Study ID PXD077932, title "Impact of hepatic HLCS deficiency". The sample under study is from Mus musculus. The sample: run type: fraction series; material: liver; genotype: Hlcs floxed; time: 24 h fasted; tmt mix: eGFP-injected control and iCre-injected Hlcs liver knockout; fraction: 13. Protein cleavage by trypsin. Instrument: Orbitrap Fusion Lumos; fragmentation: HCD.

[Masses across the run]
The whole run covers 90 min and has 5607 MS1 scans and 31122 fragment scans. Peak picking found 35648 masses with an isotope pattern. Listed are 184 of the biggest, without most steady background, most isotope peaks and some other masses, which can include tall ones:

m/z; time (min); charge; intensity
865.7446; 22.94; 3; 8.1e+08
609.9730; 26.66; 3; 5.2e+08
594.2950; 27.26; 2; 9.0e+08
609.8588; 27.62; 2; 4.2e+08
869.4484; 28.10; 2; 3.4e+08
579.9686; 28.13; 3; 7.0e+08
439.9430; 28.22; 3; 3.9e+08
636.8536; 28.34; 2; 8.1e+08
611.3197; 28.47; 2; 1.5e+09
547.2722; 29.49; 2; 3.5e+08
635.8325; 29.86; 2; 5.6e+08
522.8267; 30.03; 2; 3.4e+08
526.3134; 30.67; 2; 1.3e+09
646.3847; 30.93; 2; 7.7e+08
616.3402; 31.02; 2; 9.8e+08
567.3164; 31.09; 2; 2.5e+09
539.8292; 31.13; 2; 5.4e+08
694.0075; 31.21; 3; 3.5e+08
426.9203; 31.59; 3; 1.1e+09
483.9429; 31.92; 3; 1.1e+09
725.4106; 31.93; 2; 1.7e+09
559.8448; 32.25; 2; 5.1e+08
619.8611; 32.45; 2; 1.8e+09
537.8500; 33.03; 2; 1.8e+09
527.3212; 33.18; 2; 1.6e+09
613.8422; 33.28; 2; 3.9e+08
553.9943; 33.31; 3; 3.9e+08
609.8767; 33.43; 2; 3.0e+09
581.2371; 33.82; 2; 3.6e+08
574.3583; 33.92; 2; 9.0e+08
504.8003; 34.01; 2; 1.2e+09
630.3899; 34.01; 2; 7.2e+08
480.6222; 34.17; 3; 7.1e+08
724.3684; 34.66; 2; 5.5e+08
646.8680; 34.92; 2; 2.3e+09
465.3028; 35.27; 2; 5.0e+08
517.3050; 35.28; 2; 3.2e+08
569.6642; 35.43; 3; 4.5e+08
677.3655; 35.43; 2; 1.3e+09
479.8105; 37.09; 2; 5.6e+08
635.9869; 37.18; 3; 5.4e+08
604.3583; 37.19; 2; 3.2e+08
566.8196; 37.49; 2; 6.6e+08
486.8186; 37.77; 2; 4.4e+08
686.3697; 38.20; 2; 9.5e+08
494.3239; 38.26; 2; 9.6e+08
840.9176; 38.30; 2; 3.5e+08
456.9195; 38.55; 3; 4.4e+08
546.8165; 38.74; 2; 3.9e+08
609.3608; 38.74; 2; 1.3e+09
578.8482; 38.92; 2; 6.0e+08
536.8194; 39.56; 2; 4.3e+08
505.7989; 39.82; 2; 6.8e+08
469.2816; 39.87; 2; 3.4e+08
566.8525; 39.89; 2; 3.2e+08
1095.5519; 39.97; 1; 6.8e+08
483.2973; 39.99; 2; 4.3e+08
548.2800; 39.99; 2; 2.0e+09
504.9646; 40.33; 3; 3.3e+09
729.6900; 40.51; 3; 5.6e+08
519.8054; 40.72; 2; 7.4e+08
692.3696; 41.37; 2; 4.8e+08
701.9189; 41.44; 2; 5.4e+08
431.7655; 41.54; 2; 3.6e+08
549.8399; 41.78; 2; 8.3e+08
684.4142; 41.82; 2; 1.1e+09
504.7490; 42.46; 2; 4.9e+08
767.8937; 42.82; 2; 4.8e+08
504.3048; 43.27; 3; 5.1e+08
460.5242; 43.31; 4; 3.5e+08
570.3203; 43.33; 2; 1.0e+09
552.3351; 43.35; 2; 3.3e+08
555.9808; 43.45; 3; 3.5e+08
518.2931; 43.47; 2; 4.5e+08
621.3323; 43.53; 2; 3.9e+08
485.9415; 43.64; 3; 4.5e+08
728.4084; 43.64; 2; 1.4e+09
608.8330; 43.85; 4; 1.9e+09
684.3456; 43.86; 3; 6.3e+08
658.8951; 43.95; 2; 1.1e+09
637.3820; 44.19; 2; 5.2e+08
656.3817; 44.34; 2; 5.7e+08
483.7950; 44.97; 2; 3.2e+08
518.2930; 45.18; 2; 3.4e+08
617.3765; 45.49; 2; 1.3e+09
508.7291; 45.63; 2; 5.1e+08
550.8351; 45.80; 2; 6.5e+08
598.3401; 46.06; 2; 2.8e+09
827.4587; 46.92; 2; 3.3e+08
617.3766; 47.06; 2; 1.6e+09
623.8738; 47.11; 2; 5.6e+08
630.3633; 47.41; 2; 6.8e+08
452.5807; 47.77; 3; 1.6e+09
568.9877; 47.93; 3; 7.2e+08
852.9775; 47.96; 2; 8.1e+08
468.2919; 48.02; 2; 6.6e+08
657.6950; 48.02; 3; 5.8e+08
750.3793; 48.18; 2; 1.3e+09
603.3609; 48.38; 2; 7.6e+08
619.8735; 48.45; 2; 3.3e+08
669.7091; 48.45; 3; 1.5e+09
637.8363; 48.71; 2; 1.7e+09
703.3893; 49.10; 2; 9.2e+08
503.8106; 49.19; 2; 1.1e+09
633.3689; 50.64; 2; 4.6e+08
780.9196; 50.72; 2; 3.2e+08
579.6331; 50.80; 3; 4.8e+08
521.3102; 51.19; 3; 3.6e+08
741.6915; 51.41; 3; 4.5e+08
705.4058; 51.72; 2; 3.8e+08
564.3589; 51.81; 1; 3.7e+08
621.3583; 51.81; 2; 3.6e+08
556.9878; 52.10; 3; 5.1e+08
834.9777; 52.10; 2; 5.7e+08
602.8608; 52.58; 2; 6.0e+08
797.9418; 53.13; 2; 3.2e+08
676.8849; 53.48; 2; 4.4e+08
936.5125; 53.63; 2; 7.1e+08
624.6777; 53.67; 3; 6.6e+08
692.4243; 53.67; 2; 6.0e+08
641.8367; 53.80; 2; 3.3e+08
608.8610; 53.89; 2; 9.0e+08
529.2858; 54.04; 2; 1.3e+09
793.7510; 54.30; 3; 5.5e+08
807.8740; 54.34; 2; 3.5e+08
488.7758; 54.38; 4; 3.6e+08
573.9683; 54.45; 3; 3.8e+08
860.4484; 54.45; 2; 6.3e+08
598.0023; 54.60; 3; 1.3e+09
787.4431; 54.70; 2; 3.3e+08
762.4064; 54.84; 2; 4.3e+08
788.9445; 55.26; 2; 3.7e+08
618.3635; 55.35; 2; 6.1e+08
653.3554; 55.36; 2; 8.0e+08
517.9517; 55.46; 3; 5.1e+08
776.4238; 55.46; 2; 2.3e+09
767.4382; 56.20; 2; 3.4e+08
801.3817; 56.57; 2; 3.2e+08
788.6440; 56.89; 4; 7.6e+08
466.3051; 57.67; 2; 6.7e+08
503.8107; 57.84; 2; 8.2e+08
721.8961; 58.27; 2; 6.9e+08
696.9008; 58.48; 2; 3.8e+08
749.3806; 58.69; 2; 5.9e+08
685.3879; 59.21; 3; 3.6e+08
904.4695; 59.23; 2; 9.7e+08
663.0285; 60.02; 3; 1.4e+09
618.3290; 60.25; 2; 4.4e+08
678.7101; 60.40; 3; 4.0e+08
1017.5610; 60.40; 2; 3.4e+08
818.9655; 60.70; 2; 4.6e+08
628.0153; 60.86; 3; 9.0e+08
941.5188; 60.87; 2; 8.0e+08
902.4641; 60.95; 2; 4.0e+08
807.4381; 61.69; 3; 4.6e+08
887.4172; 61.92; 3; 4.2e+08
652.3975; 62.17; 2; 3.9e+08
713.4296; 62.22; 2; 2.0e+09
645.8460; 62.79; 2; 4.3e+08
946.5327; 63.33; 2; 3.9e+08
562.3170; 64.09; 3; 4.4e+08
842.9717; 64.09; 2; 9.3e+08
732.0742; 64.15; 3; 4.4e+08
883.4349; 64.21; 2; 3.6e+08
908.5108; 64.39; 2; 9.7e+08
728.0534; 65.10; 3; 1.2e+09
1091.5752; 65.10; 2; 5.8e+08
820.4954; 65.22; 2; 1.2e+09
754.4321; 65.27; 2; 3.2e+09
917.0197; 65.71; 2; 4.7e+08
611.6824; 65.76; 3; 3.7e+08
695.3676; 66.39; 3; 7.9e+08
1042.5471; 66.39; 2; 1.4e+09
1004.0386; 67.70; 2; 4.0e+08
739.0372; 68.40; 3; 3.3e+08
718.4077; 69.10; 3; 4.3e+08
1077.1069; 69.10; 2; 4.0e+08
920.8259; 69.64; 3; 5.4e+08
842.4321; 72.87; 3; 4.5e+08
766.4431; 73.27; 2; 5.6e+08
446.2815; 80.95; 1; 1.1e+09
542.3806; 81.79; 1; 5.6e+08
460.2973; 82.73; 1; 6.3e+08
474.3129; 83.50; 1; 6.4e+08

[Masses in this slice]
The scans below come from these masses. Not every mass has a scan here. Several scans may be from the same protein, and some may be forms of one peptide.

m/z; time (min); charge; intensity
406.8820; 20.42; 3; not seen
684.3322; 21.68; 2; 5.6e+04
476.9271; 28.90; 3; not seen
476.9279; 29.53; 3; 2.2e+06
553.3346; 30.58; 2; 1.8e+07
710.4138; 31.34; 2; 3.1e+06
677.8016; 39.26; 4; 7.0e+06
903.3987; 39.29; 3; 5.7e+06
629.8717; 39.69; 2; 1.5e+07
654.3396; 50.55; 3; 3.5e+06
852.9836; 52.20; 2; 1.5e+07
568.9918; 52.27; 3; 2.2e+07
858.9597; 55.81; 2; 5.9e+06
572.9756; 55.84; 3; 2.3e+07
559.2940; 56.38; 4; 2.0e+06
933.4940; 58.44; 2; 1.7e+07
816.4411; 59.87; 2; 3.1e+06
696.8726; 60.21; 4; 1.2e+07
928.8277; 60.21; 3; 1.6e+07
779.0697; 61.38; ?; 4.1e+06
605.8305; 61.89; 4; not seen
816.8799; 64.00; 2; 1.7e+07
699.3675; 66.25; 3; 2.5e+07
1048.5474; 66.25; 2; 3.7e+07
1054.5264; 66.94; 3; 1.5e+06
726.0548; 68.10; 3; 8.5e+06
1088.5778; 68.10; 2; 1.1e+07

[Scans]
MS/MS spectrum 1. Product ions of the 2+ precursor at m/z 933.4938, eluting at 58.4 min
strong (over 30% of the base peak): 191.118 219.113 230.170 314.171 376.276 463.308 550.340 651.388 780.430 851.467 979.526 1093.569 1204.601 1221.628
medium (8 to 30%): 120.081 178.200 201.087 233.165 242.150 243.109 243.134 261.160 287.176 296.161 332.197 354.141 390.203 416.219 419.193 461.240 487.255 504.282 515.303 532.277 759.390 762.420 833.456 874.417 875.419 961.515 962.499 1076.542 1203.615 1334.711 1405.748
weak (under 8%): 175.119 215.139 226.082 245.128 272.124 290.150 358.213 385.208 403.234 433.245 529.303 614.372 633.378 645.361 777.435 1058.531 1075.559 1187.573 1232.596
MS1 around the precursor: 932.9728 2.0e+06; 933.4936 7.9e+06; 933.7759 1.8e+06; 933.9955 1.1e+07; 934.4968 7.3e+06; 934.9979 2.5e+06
Peak assignments:
ion	m/z
imm F	120.081
a2	191.118
int(EA)	201.087
int(LE-CO)	215.139
b2	219.113
whole tag	230.170
int(FL-CO)	233.165
int(LQ)	242.150
int(QN)	243.109
int(LE)	243.134
int(FL)	261.160
int(LEA-H2O)	296.161
int(LEA)	314.171
b3	332.197
y1	376.276
int(FLE)	390.203
a4	433.245
b4	461.240
y2	463.308
a5	504.282
b5	532.277
y3	550.340
y4-H2O	633.378
b6	645.361
y4	651.388
y12-NH3 2+	759.390
y5-H2O	762.420
y5	780.430
y6-H2O	833.456
y6	851.467
y7-H2O	961.515
y7-NH3	962.499
y7	979.526
y8-H2O	1075.559
y8-NH3	1076.542
y8	1093.569
y9-H2O	1203.615
y9-NH3	1204.601
y9	1221.628
y10	1334.711
y11	1405.748
Best match: AFLEALQNQAETSSK(tmt) (confidence 99%)

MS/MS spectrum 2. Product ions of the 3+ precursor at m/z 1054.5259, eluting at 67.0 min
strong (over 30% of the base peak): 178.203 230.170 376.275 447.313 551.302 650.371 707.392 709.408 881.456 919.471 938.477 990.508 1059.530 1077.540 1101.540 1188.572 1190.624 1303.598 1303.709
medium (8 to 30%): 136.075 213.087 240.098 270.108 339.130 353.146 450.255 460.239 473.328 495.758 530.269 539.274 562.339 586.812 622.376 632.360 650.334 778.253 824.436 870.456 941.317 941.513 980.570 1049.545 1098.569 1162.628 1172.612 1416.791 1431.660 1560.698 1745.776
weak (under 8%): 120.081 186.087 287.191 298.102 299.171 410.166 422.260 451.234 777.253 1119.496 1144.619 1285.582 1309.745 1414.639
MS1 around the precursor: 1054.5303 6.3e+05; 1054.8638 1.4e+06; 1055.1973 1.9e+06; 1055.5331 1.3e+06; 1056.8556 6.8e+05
Peak assignments:
ion	m/z
imm F	120.081
imm Y	136.075
int(GQ)	186.087
int(PD)	213.087
whole tag	230.170
int(GPD)	270.108
b1	287.191
int(LGQ)	299.171
y1	376.275
a2	422.260
y2	447.313
b2	450.255
b3	551.302
y3	562.339
a4	622.376
b4-H2O	632.360
b4	650.371
b5	707.392
y4	709.408
y5	824.436
y6	881.456
b7	919.471
y7	938.477
b8	990.508
a9	1049.545
b9-H2O	1059.530
b9	1077.540
y8	1101.540
a10	1162.628
b10-H2O	1172.612
y9	1188.572
b10	1190.624
y10-H2O	1285.582
y10	1303.598
b11	1303.709
y11-NH3	1414.639
b12	1416.791
y11	1431.660
y12	1560.698
y14	1745.776
Best match: (tmt)-GYTVGPDASIILGQEQDSYGGDFDAK(tmt) (confidence 99%)

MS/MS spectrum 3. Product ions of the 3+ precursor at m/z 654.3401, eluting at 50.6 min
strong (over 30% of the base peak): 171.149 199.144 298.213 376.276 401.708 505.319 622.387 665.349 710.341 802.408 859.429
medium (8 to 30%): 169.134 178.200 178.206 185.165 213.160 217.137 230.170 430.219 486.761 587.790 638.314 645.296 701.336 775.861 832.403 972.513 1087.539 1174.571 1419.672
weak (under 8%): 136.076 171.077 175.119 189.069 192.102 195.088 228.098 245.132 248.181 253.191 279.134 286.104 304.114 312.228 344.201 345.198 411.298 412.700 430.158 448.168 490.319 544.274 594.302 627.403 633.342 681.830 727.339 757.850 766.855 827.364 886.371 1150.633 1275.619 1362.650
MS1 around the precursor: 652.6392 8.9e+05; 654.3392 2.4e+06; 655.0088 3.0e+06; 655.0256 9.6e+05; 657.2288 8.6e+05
Peak assignments:
ion	m/z
a2	171.149
int(VL-CO)	185.165
int(MG)	189.069
int(GH)	195.088
b2	199.144
int(VL)	213.160
int(LM-CO)	217.137
whole tag	230.170
int(LM)	245.132
int(TSD-H2O)	286.104
b3	298.213
int(TSD)	304.114
int(VVL)	312.228
int(VLM)	344.201
y1	376.276
y4 2+	401.708
b4	411.298
y5 2+	430.219
y6 2+	486.761
y2	505.319
y7 2+	544.274
y8 2+	587.790
y9 2+	638.314
y3	665.349
y10 2+	681.830
y11-H2O 2+	701.336
y11 2+	710.341
y12-H2O 2+	766.855
y12 2+	775.861
y4	802.408
y13 2+	832.403
y5	859.429
y6	972.513
y7	1087.539
y8	1174.571
y9	1275.619
y10	1362.650
y11	1419.672
Best match: VVVLMGSTSDLGHC(cam)EK(tmt) (confidence 99%)

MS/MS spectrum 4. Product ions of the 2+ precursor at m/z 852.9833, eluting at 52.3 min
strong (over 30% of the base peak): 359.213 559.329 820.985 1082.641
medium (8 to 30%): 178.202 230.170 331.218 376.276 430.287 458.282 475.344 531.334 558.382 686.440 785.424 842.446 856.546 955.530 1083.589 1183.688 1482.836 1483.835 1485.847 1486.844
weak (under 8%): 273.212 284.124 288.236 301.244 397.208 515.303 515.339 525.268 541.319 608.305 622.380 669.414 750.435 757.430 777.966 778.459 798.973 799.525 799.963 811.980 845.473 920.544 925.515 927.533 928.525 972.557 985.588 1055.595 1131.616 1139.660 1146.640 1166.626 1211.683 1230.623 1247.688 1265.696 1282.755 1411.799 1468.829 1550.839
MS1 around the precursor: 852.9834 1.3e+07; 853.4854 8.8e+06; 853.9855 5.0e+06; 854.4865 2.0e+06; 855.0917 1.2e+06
Peak assignments:
ion	m/z
whole tag	230.170
int(PEG)	284.124
a1	331.218
b1	359.213
y1	376.276
int(PEGL)	397.208
a2	430.287
b2	458.282
y2	475.344
int(PEGLQ)	525.268
a3	531.334
b3-H2O	541.319
y3-CH4SO	558.382
b3	559.329
y3	622.380
y4-CH4SO	686.440
y4	750.435
a5	757.430
b5	785.424
y5-CH4SO	799.525
p-CH4SO 2+	820.985
b6	842.446
y6-CH4SO	856.546
y6	920.544
a7	927.533
b7	955.530
y7-CH4SO	985.588
a8	1055.595
y8-CH4SO	1082.641
b8	1083.589
y8	1146.640
b9-CH4SO	1166.626
y9-CH4SO	1183.688
b9	1230.623
y9	1247.688
b10-CH4SO	1265.696
y10-CH4SO	1282.755
Best match: (tmt)-EVTPEGLQM(ox)VK(tmt) (confidence 99%)

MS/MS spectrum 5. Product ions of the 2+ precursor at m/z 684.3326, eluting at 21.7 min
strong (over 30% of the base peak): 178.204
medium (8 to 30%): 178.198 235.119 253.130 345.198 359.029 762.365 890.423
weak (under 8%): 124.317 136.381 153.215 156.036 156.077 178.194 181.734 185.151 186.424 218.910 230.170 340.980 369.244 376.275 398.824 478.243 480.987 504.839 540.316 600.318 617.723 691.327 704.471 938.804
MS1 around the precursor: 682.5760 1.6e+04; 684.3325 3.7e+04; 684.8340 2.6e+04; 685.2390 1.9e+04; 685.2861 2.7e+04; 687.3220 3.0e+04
Peak assignments:
ion	m/z
y1	156.077
whole tag	230.170
y2-H2O	235.119
y2	253.130
b1	345.198
y4	478.243
b4	691.327
b5	762.365
b6	890.423
Best match: (tmt)-DSVC(cam)AQPQPH (confidence 99%)

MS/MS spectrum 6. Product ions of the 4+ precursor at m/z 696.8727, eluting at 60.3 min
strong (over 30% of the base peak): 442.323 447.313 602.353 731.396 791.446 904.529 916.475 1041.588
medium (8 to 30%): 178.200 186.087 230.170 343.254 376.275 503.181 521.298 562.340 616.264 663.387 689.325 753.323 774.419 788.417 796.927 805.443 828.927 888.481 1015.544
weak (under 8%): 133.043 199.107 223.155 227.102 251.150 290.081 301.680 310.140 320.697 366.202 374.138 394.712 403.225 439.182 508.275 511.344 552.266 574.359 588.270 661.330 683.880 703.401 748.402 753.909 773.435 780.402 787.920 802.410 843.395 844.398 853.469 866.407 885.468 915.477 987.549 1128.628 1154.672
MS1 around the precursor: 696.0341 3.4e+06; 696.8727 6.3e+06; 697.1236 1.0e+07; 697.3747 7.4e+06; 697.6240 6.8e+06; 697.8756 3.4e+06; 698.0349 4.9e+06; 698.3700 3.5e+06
Peak assignments:
ion	m/z
imm C(cam)	133.043
int(GQ)	186.087
int(PE-CO)	199.107
int(IH-CO)	223.155
int(PE)	227.102
whole tag	230.170
int(IH)	251.150
int(C(cam)E)	290.081
b1	343.254
int(PEM(ox))	374.138
y1	376.275
b2	442.323
y2	447.313
int(PEM(ox)E)	503.181
y7 2+	521.298
y3	562.340
a3	574.359
b3	602.353
int(PEM(ox)EI)	616.264
y4	663.387
a4	703.401
b4	731.396
y11-CH4SO 2+	748.402
int(PEM(ox)EIH)	753.323
y5-H2O	773.435
y5-NH3	774.419
y11 2+	780.402
b5	788.417
y5	791.446
y12-CH4SO 2+	796.927
y12 2+	828.927
y13-CH4SO 2+	853.469
y13 2+	885.468
a6	888.481
y6	904.529
b6	916.475
a7	987.549
b7	1015.544
y7	1041.588
b8	1128.628
y8	1154.672
Best match: (tmt)-LVC(cam)EGQVLPEM(ox)EIHLQTDAK(tmt) (confidence 99%)

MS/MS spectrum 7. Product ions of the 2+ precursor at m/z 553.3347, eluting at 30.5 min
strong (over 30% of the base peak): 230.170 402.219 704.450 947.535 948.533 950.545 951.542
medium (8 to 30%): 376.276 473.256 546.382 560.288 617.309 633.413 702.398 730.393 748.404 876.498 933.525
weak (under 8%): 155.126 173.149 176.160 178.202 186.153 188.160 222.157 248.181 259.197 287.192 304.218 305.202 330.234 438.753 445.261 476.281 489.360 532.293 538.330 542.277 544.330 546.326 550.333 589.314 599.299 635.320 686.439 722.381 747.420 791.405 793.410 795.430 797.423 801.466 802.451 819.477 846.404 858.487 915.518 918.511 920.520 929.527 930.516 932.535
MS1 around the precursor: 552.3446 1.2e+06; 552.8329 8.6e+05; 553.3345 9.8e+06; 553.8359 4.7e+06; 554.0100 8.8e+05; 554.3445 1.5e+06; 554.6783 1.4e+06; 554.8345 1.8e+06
Peak assignments:
ion	m/z
whole tag	230.170
a1	259.197
b1	287.192
y1	376.276
b2	402.219
a3	445.261
b3	473.256
y2	489.360
a4	532.293
b4-H2O	542.277
p-H2O 2+	544.330
y3	546.382
b4	560.288
a5	589.314
b5-H2O	599.299
b5	617.309
y4	633.413
y5-H2O	686.439
a6	702.398
y5	704.450
b6	730.393
y6-H2O	801.466
y6-NH3	802.451
y6	819.477
Best match: (tmt)-GDASGLK(tmt) (confidence 99%)

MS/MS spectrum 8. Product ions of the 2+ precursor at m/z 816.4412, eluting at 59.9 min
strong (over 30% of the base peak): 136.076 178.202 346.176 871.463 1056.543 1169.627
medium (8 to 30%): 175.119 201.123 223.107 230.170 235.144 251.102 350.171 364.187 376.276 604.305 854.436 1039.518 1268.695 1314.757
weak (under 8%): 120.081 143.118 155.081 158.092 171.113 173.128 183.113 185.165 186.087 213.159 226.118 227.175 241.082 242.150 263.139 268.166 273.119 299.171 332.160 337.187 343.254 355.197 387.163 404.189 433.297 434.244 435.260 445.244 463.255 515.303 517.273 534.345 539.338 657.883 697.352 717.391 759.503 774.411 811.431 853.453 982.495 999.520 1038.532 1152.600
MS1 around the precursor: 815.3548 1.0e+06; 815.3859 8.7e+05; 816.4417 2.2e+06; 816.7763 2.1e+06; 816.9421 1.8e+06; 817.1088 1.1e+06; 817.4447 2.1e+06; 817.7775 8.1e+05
Peak assignments:
ion	m/z
imm Y	136.076
int(LG-CO)	143.118
int(PG)	155.081
y1-NH3	158.092
int(LG)	171.113
a2	173.128
y1	175.119
b2-H2O	183.113
int(VL-CO)	185.165
int(GQ)	186.087
b2	201.123
int(VL)	213.159
int(SY-CO)	223.107
int(QP)	226.118
int(YV-CO)	235.144
int(SY)	251.102
int(YV)	263.139
int(PGL)	268.166
y2-NH3	273.119
int(LGQ)	299.171
int(SYV-H2O)	332.160
b3-H2O	346.176
int(SYV)	350.171
int(PGLS)	355.197
b3	364.187
y3-NH3	387.163
y3	404.189
a4	435.260
b4-H2O	445.244
b4	463.255
y4	517.273
y5	604.305
y6	717.391
y7	774.411
y8-H2O	853.453
y8-NH3	854.436
y8	871.463
y9-NH3	982.495
y9	999.520
y10-H2O	1038.532
y10-NH3	1039.518
y10	1056.543
y11-NH3	1152.600
y11	1169.627
y12	1268.695
Best match: LSYVLGQPGLSLNDR (confidence 99%)

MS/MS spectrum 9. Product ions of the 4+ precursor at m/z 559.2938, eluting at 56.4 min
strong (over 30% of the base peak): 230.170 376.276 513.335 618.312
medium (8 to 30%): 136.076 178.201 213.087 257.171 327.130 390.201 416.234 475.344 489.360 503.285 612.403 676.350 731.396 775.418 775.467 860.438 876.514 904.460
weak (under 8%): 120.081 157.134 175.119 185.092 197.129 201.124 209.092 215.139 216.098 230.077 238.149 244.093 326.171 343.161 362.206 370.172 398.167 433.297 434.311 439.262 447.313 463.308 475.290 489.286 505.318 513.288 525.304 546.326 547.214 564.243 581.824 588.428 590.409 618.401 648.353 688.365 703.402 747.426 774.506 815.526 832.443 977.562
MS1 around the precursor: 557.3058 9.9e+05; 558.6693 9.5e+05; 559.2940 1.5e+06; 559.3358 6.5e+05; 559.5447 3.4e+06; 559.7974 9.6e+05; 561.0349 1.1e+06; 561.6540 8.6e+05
Peak assignments:
ion	m/z
imm Y	136.076
int(PD-CO)	185.092
int(PD)	213.087
int(DN)	230.077
whole tag	230.170
y2 2+	257.171
int(PDN)	327.130
a1	362.206
y1	376.276
b1	390.201
int(PDNA)	398.167
a2	475.290
y6 2+	489.286
b2	503.285
y2	513.335
y8 2+	581.824
y3	612.403
b3	618.312
a4	703.402
b4	731.396
y4	775.467
a5	832.443
b5	860.438
y5	876.514
y6	977.562
Best match: (tmt)-C(cam)IDLEPDNATTYVHK(tmt) (confidence 99%)

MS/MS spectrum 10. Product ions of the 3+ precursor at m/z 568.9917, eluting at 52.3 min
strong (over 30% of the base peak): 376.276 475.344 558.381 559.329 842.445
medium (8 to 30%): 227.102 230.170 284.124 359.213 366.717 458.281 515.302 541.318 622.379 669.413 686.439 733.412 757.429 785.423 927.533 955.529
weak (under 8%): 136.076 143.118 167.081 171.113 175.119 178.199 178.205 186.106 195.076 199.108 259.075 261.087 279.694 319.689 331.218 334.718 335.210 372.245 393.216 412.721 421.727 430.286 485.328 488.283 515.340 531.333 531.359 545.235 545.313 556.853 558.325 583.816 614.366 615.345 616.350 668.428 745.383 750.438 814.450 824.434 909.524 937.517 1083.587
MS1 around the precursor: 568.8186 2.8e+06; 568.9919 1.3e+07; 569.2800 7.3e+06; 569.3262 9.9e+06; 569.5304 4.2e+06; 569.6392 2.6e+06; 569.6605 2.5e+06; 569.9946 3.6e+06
Same neutral mass as scan 4, in a different charge state and at about the same time. The peaks in common include that scan's b5, b6, b7, b8, y1, y2, y3 and y4.
Peak assignments:
ion	m/z
int(GL-CO)	143.118
int(GL)	171.113
int(TP)	199.108
int(PE)	227.102
whole tag	230.170
int(PEG)	284.124
a1	331.218
b1	359.213
y1	376.276
a2	430.286
b2	458.281
y2	475.344
a3	531.333
b3-H2O	541.318
y3-CH4SO	558.381
b3	559.329
y9-H2O 2+	615.345
y3	622.379
y4-CH4SO	686.439
y4-NH3	733.412
y4	750.438
a5	757.429
b5	785.423
a6	814.450
b6-H2O	824.434
b6	842.445
a7	927.533
b7-H2O	937.517
b7	955.529
b8	1083.587
Best match: (tmt)-EVTPEGLQM(ox)VK(tmt) (confidence 99%)

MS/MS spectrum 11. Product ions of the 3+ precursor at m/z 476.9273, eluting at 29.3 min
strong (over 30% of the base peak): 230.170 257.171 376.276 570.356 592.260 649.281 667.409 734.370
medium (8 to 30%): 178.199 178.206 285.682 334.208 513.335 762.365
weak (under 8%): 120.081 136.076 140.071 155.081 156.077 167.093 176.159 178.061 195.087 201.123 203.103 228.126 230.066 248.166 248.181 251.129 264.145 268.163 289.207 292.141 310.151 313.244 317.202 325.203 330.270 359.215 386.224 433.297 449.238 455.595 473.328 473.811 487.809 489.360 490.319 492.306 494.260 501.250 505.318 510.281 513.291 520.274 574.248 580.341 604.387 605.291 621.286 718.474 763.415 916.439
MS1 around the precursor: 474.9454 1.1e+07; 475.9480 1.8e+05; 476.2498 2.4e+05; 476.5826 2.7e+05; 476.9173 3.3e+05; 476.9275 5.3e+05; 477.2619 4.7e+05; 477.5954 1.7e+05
Peak assignments:
ion	m/z
int(PG)	155.081
int(GH-CO)	167.093
int(GH)	195.087
whole tag	230.170
y2 2+	257.171
int(GLP)	268.163
y3 2+	285.682
a1	289.207
int(PGH)	292.141
b1	317.202
y4 2+	334.208
y1	376.276
a2	449.238
y2	513.335
y3	570.356
b3-H2O	574.248
b3	592.260
a4	621.286
b4	649.281
y4	667.409
a5	734.370
b5	762.365
b7	916.439
Best match: (tmt)-SC(cam)N(deam)GLPGHK(tmt) (confidence 99%)

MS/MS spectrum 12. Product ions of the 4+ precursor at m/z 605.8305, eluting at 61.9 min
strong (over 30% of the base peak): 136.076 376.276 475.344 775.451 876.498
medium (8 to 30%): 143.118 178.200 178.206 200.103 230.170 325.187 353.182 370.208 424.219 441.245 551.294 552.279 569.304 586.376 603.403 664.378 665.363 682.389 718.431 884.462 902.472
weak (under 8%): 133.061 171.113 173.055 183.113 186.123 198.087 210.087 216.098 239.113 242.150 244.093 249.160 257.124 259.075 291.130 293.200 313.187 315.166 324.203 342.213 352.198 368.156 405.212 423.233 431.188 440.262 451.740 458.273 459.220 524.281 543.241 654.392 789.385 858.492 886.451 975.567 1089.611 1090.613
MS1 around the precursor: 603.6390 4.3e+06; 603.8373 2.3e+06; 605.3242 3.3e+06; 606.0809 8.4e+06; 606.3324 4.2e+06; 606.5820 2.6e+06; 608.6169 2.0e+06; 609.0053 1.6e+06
Peak assignments:
ion	m/z
imm Y	136.076
int(GI-CO)	143.118
int(GI)	171.113
int(GD)	173.055
int(TN-H2O)	198.087
b2	200.103
int(TN)	216.098
whole tag	230.170
b3-H2O	239.113
int(QL)	242.150
int(DQ)	244.093
b3	257.124
int(IAQ)	313.187
int(TNV)	315.166
a4	342.213
b4-H2O	352.198
b4-NH3	353.182
b4	370.208
y1	376.276
int(QLY)	405.212
b5-H2O	423.233
b5-NH3	424.219
b5	441.245
y2	475.344
b6-H2O	551.294
b6-NH3	552.279
b6	569.304
y3-NH3	586.376
y3	603.403
a7	654.392
b7-H2O	664.378
b7-NH3	665.363
b7	682.389
y4	718.431
y5	775.451
y6-H2O	858.492
y6	876.498
b9-H2O	884.462
b9	902.472
y7	975.567
y8	1089.611
y8 isotope	1090.613
Best match: QAGIAQLYGIAGSTNVTGDQVK(tmt) (confidence 99%)

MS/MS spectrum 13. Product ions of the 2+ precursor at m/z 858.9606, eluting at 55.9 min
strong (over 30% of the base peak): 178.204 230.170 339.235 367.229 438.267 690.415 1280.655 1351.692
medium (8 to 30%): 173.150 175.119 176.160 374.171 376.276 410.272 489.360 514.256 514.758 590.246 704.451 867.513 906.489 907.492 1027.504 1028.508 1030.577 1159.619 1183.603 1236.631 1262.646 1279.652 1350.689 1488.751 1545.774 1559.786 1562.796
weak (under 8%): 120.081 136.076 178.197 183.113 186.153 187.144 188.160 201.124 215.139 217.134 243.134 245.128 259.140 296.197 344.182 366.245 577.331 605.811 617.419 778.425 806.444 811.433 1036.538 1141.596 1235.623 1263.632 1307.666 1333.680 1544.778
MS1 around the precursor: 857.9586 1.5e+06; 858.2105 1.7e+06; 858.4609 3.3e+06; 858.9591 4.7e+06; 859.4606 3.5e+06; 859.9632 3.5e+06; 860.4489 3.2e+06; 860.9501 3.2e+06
Peak assignments:
ion	m/z
imm F	120.081
y1	175.119
whole tag	230.170
y2-NH3	259.140
a1	339.235
b1	367.229
int(PFE)	374.171
a2	410.272
b2	438.267
b7 2+	514.256
y5	577.331
int(PFETD)	590.246
y6	690.415
b5	811.433
y8	906.489
b7	1027.504
y11	1279.652
y12	1350.689
Best match: (tmt)-HAPFETDISTLTR (confidence 99%)

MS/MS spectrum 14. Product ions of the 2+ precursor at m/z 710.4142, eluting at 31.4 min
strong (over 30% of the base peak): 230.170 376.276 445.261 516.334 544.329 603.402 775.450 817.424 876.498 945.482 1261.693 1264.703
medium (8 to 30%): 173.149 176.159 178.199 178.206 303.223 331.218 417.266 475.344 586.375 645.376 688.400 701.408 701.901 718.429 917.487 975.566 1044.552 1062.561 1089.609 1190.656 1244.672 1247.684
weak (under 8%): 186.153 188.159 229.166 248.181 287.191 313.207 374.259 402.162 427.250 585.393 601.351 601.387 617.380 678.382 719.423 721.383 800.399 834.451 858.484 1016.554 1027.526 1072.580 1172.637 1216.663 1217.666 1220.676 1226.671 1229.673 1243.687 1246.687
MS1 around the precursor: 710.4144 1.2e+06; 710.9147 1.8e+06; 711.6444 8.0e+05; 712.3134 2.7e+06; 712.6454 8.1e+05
Against scan 12, this peptide measures about 1000.48 Da lighter. Shared peaks include scan 12's y1, y2, y3, y4, y5, y6, y7 and y8.
Peak assignments:
ion	m/z
whole tag	230.170
a1	303.223
b1	331.218
y1	376.276
int(TGDQ)	402.162
a2	417.266
b2-H2O	427.250
b2	445.261
y2	475.344
a3	516.334
b3	544.329
y3-H2O	585.393
y3-NH3	586.375
y3	603.402
a4	617.380
b4	645.376
p-H2O 2+	701.408
p-NH3 2+	701.901
y4	718.429
y5	775.450
b6-NH3	800.399
b6	817.424
y6-H2O	858.484
y6	876.498
a7	917.487
b7	945.482
y7	975.566
a8	1016.554
b8-NH3	1027.526
b8	1044.552
y8-NH3	1072.580
y8	1089.609
Best match: (tmt)-TNVTGDQVK(tmt) (confidence 99%)

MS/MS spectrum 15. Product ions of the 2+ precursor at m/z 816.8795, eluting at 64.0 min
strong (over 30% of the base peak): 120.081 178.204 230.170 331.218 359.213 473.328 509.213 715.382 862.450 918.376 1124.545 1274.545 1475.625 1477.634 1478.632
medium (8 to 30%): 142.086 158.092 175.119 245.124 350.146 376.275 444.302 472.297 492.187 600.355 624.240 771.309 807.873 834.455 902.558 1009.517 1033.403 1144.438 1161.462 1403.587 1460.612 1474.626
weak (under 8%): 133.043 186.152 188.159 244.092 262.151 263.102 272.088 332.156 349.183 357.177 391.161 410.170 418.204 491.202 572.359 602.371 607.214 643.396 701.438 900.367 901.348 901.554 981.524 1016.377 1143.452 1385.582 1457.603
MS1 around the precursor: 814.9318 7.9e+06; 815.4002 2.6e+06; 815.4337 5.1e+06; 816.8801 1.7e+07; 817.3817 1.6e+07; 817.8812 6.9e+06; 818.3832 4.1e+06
Peak assignments:
ion	m/z
imm F	120.081
imm C(cam)	133.043
y1-NH3	158.092
y1	175.119
whole tag	230.170
int(QD)	244.092
y2-NH3	245.124
y2	262.151
int(DF)	263.102
a1	331.218
y3-NH3	332.156
y3	349.183
int(IQD)	357.177
b1	359.213
int(QDF)	391.161
int(DFF)	410.170
a2	444.302
b2	472.297
y4-H2O	491.202
y4-NH3	492.187
y4	509.213
a3	572.359
b3	600.355
y5-NH3	607.214
y5	624.240
b4	715.382
y6	771.309
p-H2O 2+	807.873
a5	834.455
b5	862.450
y7-H2O	900.367
y7-NH3	901.348
y7	918.376
a6	981.524
b6	1009.517
y8-NH3	1016.377
y8	1033.403
b7	1124.545
y9-H2O	1143.452
y9-NH3	1144.438
y9	1161.462
y10	1274.545
Best match: (tmt)-EIQDFFDC(cam)SSR (confidence 99%)

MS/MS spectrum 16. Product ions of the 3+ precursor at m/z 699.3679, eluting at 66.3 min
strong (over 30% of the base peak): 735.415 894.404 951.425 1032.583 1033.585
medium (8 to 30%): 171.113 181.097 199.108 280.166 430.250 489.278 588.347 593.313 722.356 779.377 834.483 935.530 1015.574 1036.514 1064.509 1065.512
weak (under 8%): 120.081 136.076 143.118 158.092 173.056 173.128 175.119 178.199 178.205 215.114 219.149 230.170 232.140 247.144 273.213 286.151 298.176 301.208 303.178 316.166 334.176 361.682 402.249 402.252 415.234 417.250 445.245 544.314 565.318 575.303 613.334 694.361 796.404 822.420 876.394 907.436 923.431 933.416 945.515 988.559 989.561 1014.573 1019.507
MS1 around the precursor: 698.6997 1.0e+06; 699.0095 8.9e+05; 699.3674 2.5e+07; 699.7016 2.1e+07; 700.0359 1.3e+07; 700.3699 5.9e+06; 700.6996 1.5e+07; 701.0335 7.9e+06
Peak assignments:
ion	m/z
imm F	120.081
imm Y	136.076
int(GI-CO)	143.118
y1-NH3	158.092
int(GI)	171.113
int(GD)	173.056
y1	175.119
int(PT-H2O)	181.097
int(PT)	199.108
y2-NH3	215.114
int(VF-CO)	219.149
whole tag	230.170
y2	232.140
int(VF)	247.144
a1	273.213
int(PTV-H2O)	280.166
y3-NH3	286.151
int(PTV)	298.176
b1	301.208
y3	303.178
int(FVS-H2O)	316.166
int(FVS)	334.176
y4	402.249
a2	402.252
b2	430.250
int(PTVF)	445.245
y5	489.278
int(PTVFV)	544.314
a3	565.318
b3-H2O	575.303
y6	588.347
b3	593.313
a4	694.361
b4	722.356
y7	735.415
b5	779.377
y8	834.483
b6-H2O	876.394
b6	894.404
a7	923.431
b7-H2O	933.416
y9	935.530
b7	951.425
y10-H2O	1014.573
y10-H2O isotope	1015.574
y10	1032.583
y10 isotope	1033.585
a8	1036.514
b8	1064.509
b8 isotope	1065.512
Best match: (tmt)-AEYEGDGIPTVFVSVAGR (confidence 99%)

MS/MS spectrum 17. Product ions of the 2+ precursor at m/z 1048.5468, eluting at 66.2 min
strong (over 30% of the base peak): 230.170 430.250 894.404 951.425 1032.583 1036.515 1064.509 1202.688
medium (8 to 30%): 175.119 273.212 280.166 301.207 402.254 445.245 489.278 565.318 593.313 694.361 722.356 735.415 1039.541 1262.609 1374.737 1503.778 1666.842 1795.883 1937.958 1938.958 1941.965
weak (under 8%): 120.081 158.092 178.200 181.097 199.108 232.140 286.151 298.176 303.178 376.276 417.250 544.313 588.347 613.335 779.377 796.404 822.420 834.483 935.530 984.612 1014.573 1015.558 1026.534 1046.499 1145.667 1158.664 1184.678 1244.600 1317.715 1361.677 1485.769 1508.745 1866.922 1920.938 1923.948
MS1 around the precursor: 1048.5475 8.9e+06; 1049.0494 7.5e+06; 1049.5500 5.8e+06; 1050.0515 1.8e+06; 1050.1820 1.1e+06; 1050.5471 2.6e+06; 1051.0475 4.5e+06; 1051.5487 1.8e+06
Same neutral mass as scan 16, in a different charge state and at about the same time. Shared peaks include scan 16's y2, y3, y5, y6, y7, y8, y9 and y10.
Peak assignments:
ion	m/z
imm F	120.081
y1-NH3	158.092
y1	175.119
int(PT-H2O)	181.097
int(PT)	199.108
whole tag	230.170
y2	232.140
a1	273.212
int(PTV-H2O)	280.166
y3-NH3	286.151
int(PTV)	298.176
b1	301.207
y3	303.178
a2	402.254
b2	430.250
int(PTVF)	445.245
y5	489.278
int(PTVFV)	544.313
a3	565.318
y6	588.347
b3	593.313
a4	694.361
b4	722.356
y7	735.415
b5	779.377
y8	834.483
b6	894.404
y9	935.530
b7	951.425
y10-H2O	1014.573
y10-NH3	1015.558
y10	1032.583
a8	1036.515
p-H2O 2+	1039.541
b8-H2O	1046.499
b8	1064.509
y11	1145.667
y12-H2O	1184.678
y12	1202.688
b10-H2O	1244.600
b10	1262.609
y13	1317.715
b11	1361.677
y14	1374.737
y15-H2O	1485.769
y15	1503.778
b12	1508.745
y16	1666.842
y17	1795.883
Best match: (tmt)-AEYEGDGIPTVFVSVAGR (confidence 99%)

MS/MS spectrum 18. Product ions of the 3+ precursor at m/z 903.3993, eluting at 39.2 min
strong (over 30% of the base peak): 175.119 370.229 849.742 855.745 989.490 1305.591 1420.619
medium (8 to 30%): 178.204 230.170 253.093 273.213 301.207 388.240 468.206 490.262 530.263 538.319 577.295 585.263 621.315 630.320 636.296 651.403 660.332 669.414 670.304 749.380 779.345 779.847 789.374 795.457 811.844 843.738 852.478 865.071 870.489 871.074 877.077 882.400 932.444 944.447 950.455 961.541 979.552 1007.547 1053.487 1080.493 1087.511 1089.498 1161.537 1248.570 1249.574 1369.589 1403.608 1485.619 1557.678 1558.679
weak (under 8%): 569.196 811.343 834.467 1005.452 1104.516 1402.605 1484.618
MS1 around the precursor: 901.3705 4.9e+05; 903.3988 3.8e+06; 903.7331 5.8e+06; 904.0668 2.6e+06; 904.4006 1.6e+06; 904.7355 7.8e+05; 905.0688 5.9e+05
Peak assignments:
ion	m/z
y1	175.119
whole tag	230.170
a1	273.213
b1	301.207
b2-H3PO4	370.229
b2	468.206
y4	490.262
b4-H3PO4	538.319
y5	577.295
b11-H3PO4 2+	621.315
b4	636.296
b5-H3PO4	651.403
y6-CH4SO	660.332
b11 2+	670.304
b5	749.380
y15-CH4SO 2+	779.345
y15-CH4SO 2+ isotope	779.847
y7-CH4SO	789.374
b7-H3PO4	795.457
y15 2+	811.343
y15 2+ isotope	811.844
b8-H3PO4	852.478
b8-H2O	932.444
b8	950.455
y9-CH4SO	989.490
y9	1053.487
b9	1087.511
y10-CH4SO	1104.516
y11-CH4SO	1161.537
y12-CH4SO	1248.570
y12-CH4SO isotope	1249.574
y13-CH4SO	1305.591
y13	1369.589
y14-CH4SO	1420.619
y14	1484.618
y14 isotope	1485.619
y15-CH4SO	1557.678
y15-CH4SO isotope	1558.679
Best match: (tmt)-AS(ph)PALGSGHHDGSGDSLEM(ox)SSLDR (confidence 99%)

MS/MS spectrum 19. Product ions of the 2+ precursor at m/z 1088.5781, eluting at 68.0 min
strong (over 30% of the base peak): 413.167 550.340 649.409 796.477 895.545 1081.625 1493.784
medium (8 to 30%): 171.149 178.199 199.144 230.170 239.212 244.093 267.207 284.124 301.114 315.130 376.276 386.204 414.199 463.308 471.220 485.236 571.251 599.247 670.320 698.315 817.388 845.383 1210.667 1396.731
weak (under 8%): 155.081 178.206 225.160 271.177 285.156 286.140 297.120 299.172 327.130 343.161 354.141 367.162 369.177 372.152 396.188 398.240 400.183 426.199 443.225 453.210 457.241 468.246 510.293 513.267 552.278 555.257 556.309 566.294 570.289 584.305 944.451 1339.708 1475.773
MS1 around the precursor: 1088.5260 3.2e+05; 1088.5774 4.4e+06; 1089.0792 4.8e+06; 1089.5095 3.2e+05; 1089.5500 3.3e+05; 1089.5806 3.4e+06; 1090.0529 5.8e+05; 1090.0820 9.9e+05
Peak assignments:
ion	m/z
int(PG)	155.081
a2	171.149
b2	199.144
whole tag	230.170
int(ADG)	244.093
int(PGE)	284.124
int(VAD)	286.140
int(GAGL)	299.172
int(DGAG)	301.114
int(ADGA)	315.130
int(VADG)	343.161
y1	376.276
int(PGEE)	413.167
y2	463.308
b6	513.267
y3	550.340
b7-H2O	552.278
b7	570.289
int(PGEEW)	599.247
y4	649.409
int(PGEEWV)	698.315
y5	796.477
y6	895.545
y7	1081.625
y8	1210.667
y9	1339.708
y10	1396.731
y11-H2O	1475.773
y11	1493.784
Best match: VVADGAGLPGEEWVFVSSK(tmt) (confidence 99%)

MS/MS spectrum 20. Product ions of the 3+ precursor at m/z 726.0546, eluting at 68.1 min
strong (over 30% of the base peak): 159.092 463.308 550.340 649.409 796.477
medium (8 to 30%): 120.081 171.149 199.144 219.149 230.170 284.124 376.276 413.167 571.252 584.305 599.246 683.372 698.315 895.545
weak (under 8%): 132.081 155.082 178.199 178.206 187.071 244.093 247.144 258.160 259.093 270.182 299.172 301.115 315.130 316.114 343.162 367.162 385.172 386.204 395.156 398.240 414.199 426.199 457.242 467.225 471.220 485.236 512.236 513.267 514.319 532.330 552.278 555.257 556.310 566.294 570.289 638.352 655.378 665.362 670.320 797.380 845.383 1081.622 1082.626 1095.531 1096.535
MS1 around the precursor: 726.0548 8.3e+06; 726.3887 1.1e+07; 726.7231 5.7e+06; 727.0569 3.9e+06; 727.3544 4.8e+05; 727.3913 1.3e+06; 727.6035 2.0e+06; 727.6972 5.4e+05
Same neutral mass as scan 19, in a different charge state and at about the same time. The peaks in common include that scan's b7, y1, y2, y3, y4, y5, y6 and y7.
Peak assignments:
ion	m/z
imm F	120.081
int(PG)	155.082
imm W	159.092
a2	171.149
int(AD)	187.071
b2	199.144
int(VF-CO)	219.149
whole tag	230.170
int(ADG)	244.093
int(VF)	247.144
int(EE)	259.093
b3	270.182
int(PGE)	284.124
int(GAGL)	299.172
int(DGAG)	301.115
int(ADGA)	315.130
int(GEE)	316.114
int(VADG)	343.162
y1	376.276
int(PGEE)	413.167
y2	463.308
b6	513.267
y3-H2O	532.330
y3	550.340
b7-H2O	552.278
b7	570.289
int(PGEEW)	599.246
y4	649.409
a8	655.378
b8-H2O	665.362
b8	683.372
int(PGEEWV)	698.315
y5	796.477
y6	895.545
y7	1081.622
y7 isotope	1082.626
b12	1095.531
b12 isotope	1096.535
Best match: VVADGAGLPGEEWVFVSSK(tmt) (confidence 99%)

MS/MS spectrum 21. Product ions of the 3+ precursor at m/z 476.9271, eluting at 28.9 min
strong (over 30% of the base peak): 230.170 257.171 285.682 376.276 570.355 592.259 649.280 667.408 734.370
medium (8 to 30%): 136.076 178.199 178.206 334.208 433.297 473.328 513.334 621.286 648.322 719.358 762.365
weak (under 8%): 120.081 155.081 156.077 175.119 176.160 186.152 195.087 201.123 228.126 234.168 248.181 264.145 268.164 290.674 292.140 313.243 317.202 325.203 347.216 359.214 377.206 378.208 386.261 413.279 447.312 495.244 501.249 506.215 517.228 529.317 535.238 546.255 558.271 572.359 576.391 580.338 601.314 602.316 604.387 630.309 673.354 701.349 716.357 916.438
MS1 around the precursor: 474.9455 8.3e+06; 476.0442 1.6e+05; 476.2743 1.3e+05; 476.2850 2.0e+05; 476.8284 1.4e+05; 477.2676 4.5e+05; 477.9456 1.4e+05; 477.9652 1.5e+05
The same precursor as scan 11 and at about the same time. Shared peaks include that scan's b7, y1, y2, y2 2+, y3, y3 2+, y4 and y4 2+.
Peak assignments:
ion	m/z
int(PG)	155.081
int(GH)	195.087
whole tag	230.170
y2 2+	257.171
int(GLP)	268.164
y3 2+	285.682
int(PGH)	292.140
b1	317.202
y4 2+	334.208
y1	376.276
y2	513.334
y3	570.355
b3	592.259
a4	621.286
b4	649.280
y4	667.408
a5	734.370
b5	762.365
b7	916.438
Best match: (tmt)-SC(cam)N(deam)GLPGHK(tmt) (confidence 99%)

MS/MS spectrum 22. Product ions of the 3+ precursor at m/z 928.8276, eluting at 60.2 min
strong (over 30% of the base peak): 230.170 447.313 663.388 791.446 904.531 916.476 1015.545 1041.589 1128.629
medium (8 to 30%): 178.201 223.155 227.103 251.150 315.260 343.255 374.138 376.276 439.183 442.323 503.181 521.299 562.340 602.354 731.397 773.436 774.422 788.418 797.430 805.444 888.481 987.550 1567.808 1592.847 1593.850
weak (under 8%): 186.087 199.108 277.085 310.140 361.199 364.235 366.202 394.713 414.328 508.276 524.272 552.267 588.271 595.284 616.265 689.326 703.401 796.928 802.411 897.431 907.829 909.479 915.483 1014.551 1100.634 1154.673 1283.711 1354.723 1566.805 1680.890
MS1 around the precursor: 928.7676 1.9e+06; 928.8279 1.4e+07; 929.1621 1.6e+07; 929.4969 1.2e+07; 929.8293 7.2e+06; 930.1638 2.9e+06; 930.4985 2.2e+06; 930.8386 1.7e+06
The same neutral mass as scan 6, in a different charge state and at about the same time. Shared peaks include that scan's y2, y3, y4, y5, y6, y7, y7 2+ and y8.
Peak assignments:
ion	m/z
int(GQ)	186.087
int(PE-CO)	199.108
int(IH-CO)	223.155
int(PE)	227.103
whole tag	230.170
int(IH)	251.150
int(EM(ox))	277.085
a1	315.260
b1	343.255
int(IHL)	364.235
int(PEM(ox))	374.138
y1	376.276
a2	414.328
b2	442.323
y2	447.313
int(PEM(ox)E)	503.181
y7 2+	521.299
y3	562.340
b3	602.354
int(PEM(ox)EI)	616.265
y4	663.388
a4	703.401
b4	731.397
y5-H2O	773.436
y5-NH3	774.422
b5	788.418
y5	791.446
a6	888.481
y6	904.531
b6	916.476
a7	987.550
b7	1015.545
y7	1041.589
a8	1100.634
b8	1128.629
y8	1154.673
y9	1283.711
b10	1354.723
b12-CH4SO	1566.805
b12-CH4SO isotope	1567.808
y12-CH4SO	1592.847
y12-CH4SO isotope	1593.850
Best match: (tmt)-LVC(cam)EGQVLPEM(ox)EIHLQTDAK(tmt) (confidence 99%)

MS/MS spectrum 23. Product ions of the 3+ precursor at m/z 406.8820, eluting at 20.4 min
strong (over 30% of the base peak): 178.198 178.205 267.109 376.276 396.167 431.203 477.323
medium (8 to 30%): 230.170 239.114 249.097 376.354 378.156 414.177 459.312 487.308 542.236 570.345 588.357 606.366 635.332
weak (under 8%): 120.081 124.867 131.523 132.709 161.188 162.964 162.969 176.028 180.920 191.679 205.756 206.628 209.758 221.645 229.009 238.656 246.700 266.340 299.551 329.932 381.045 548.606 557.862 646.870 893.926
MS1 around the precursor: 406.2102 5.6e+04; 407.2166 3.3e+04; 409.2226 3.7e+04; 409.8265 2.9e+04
Peak assignments:
ion	m/z
imm F	120.081
whole tag	230.170
a2	239.114
b2-H2O	249.097
b2	267.109
y1	376.276
b3-H2O	396.167
b3	414.177
y2-H2O	459.312
y2	477.323
b4	542.236
y3-H2O	588.357
y3	606.366
Best match: HEFQAETK(tmt) (confidence 99%)

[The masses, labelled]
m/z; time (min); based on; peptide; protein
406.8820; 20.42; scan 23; HEFQAETK(tmt); Trap1
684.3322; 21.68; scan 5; (tmt)-DSVC(cam)AQPQPH; Aspg
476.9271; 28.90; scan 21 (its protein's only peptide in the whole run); (tmt)-SC(cam)N(deam)GLPGHK(tmt); Abcc6 (rests on one peptide)
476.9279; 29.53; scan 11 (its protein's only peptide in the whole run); (tmt)-SC(cam)N(deam)GLPGHK(tmt); Abcc6 (rests on one peptide)
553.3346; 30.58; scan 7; (tmt)-GDASGLK(tmt); Tomm70
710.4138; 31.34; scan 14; (tmt)-TNVTGDQVK(tmt); Fbp1
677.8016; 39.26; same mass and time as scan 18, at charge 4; (tmt)-AS(ph)PALGSGHHDGSGDSLEM(ox)SSLDR; Tomm70
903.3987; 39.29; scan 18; (tmt)-AS(ph)PALGSGHHDGSGDSLEM(ox)SSLDR; Tomm70
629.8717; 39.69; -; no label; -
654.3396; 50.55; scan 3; VVVLMGSTSDLGHC(cam)EK(tmt); Paics
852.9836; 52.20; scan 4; (tmt)-EVTPEGLQM(ox)VK(tmt); Paics
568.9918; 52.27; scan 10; (tmt)-EVTPEGLQM(ox)VK(tmt); Paics
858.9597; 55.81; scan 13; (tmt)-HAPFETDISTLTR; Fbp1
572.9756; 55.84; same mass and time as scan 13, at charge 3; (tmt)-HAPFETDISTLTR; Fbp1
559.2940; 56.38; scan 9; (tmt)-C(cam)IDLEPDNATTYVHK(tmt); Tomm70
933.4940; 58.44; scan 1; AFLEALQNQAETSSK(tmt); Trap1
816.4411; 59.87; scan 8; LSYVLGQPGLSLNDR; Aspg
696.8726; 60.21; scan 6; (tmt)-LVC(cam)EGQVLPEM(ox)EIHLQTDAK(tmt); Trap1
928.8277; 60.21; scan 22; (tmt)-LVC(cam)EGQVLPEM(ox)EIHLQTDAK(tmt); Trap1
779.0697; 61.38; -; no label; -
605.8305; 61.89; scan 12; QAGIAQLYGIAGSTNVTGDQVK(tmt); Fbp1
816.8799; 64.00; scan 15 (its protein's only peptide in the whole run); (tmt)-EIQDFFDC(cam)SSR; Chchd1 (rests on one peptide)
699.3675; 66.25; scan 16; (tmt)-AEYEGDGIPTVFVSVAGR; Paics
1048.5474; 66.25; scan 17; (tmt)-AEYEGDGIPTVFVSVAGR; Paics
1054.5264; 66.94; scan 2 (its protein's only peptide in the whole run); (tmt)-GYTVGPDASIILGQEQDSYGGDFDAK(tmt); Crp (rests on one peptide)
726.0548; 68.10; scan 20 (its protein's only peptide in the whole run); VVADGAGLPGEEWVFVSSK(tmt); Gfus (rests on one peptide)
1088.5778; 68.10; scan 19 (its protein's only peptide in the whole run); VVADGAGLPGEEWVFVSSK(tmt); Gfus (rests on one peptide)

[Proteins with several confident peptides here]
- Scans 1, 6, 22 and 23: 3 peptides of Heat shock protein 75 kDa, mitochondrial (Trap1, Q9CQN1). These scans cover residues 90-97, 133-152 and 184-198 of its 706 residues.
- Scans 3, 4, 10, 16 and 17: 3 peptides of Bifunctional phosphoribosylaminoimidazole carboxylase/phosphoribosylaminoimidazole succinocarboxamide synthetase (Paics, Q9DCL9). These scans cover residues 236-246, 268-283 and 314-331 of its 425 residues.
- Scans 5 and 8: 2 peptides of 60 kDa lysophospholipase (Aspg, A0JNU3). These scans cover residues 334-348 and 555-564 of its 564 residues.
- Scans 7, 9 and 18: 3 peptides of Mitochondrial import receptor subunit TOM70 (Tomm70, Q9CZW5). These scans cover residues 75-81, 93-116 and 505-519 of its 611 residues.
- Scans 12, 13 and 14: 3 peptides of Fructose-1,6-bisphosphatase 1 (Fbp1, Q9QXD6). These scans cover residues 4-16 and 51-72 of its 338 residues.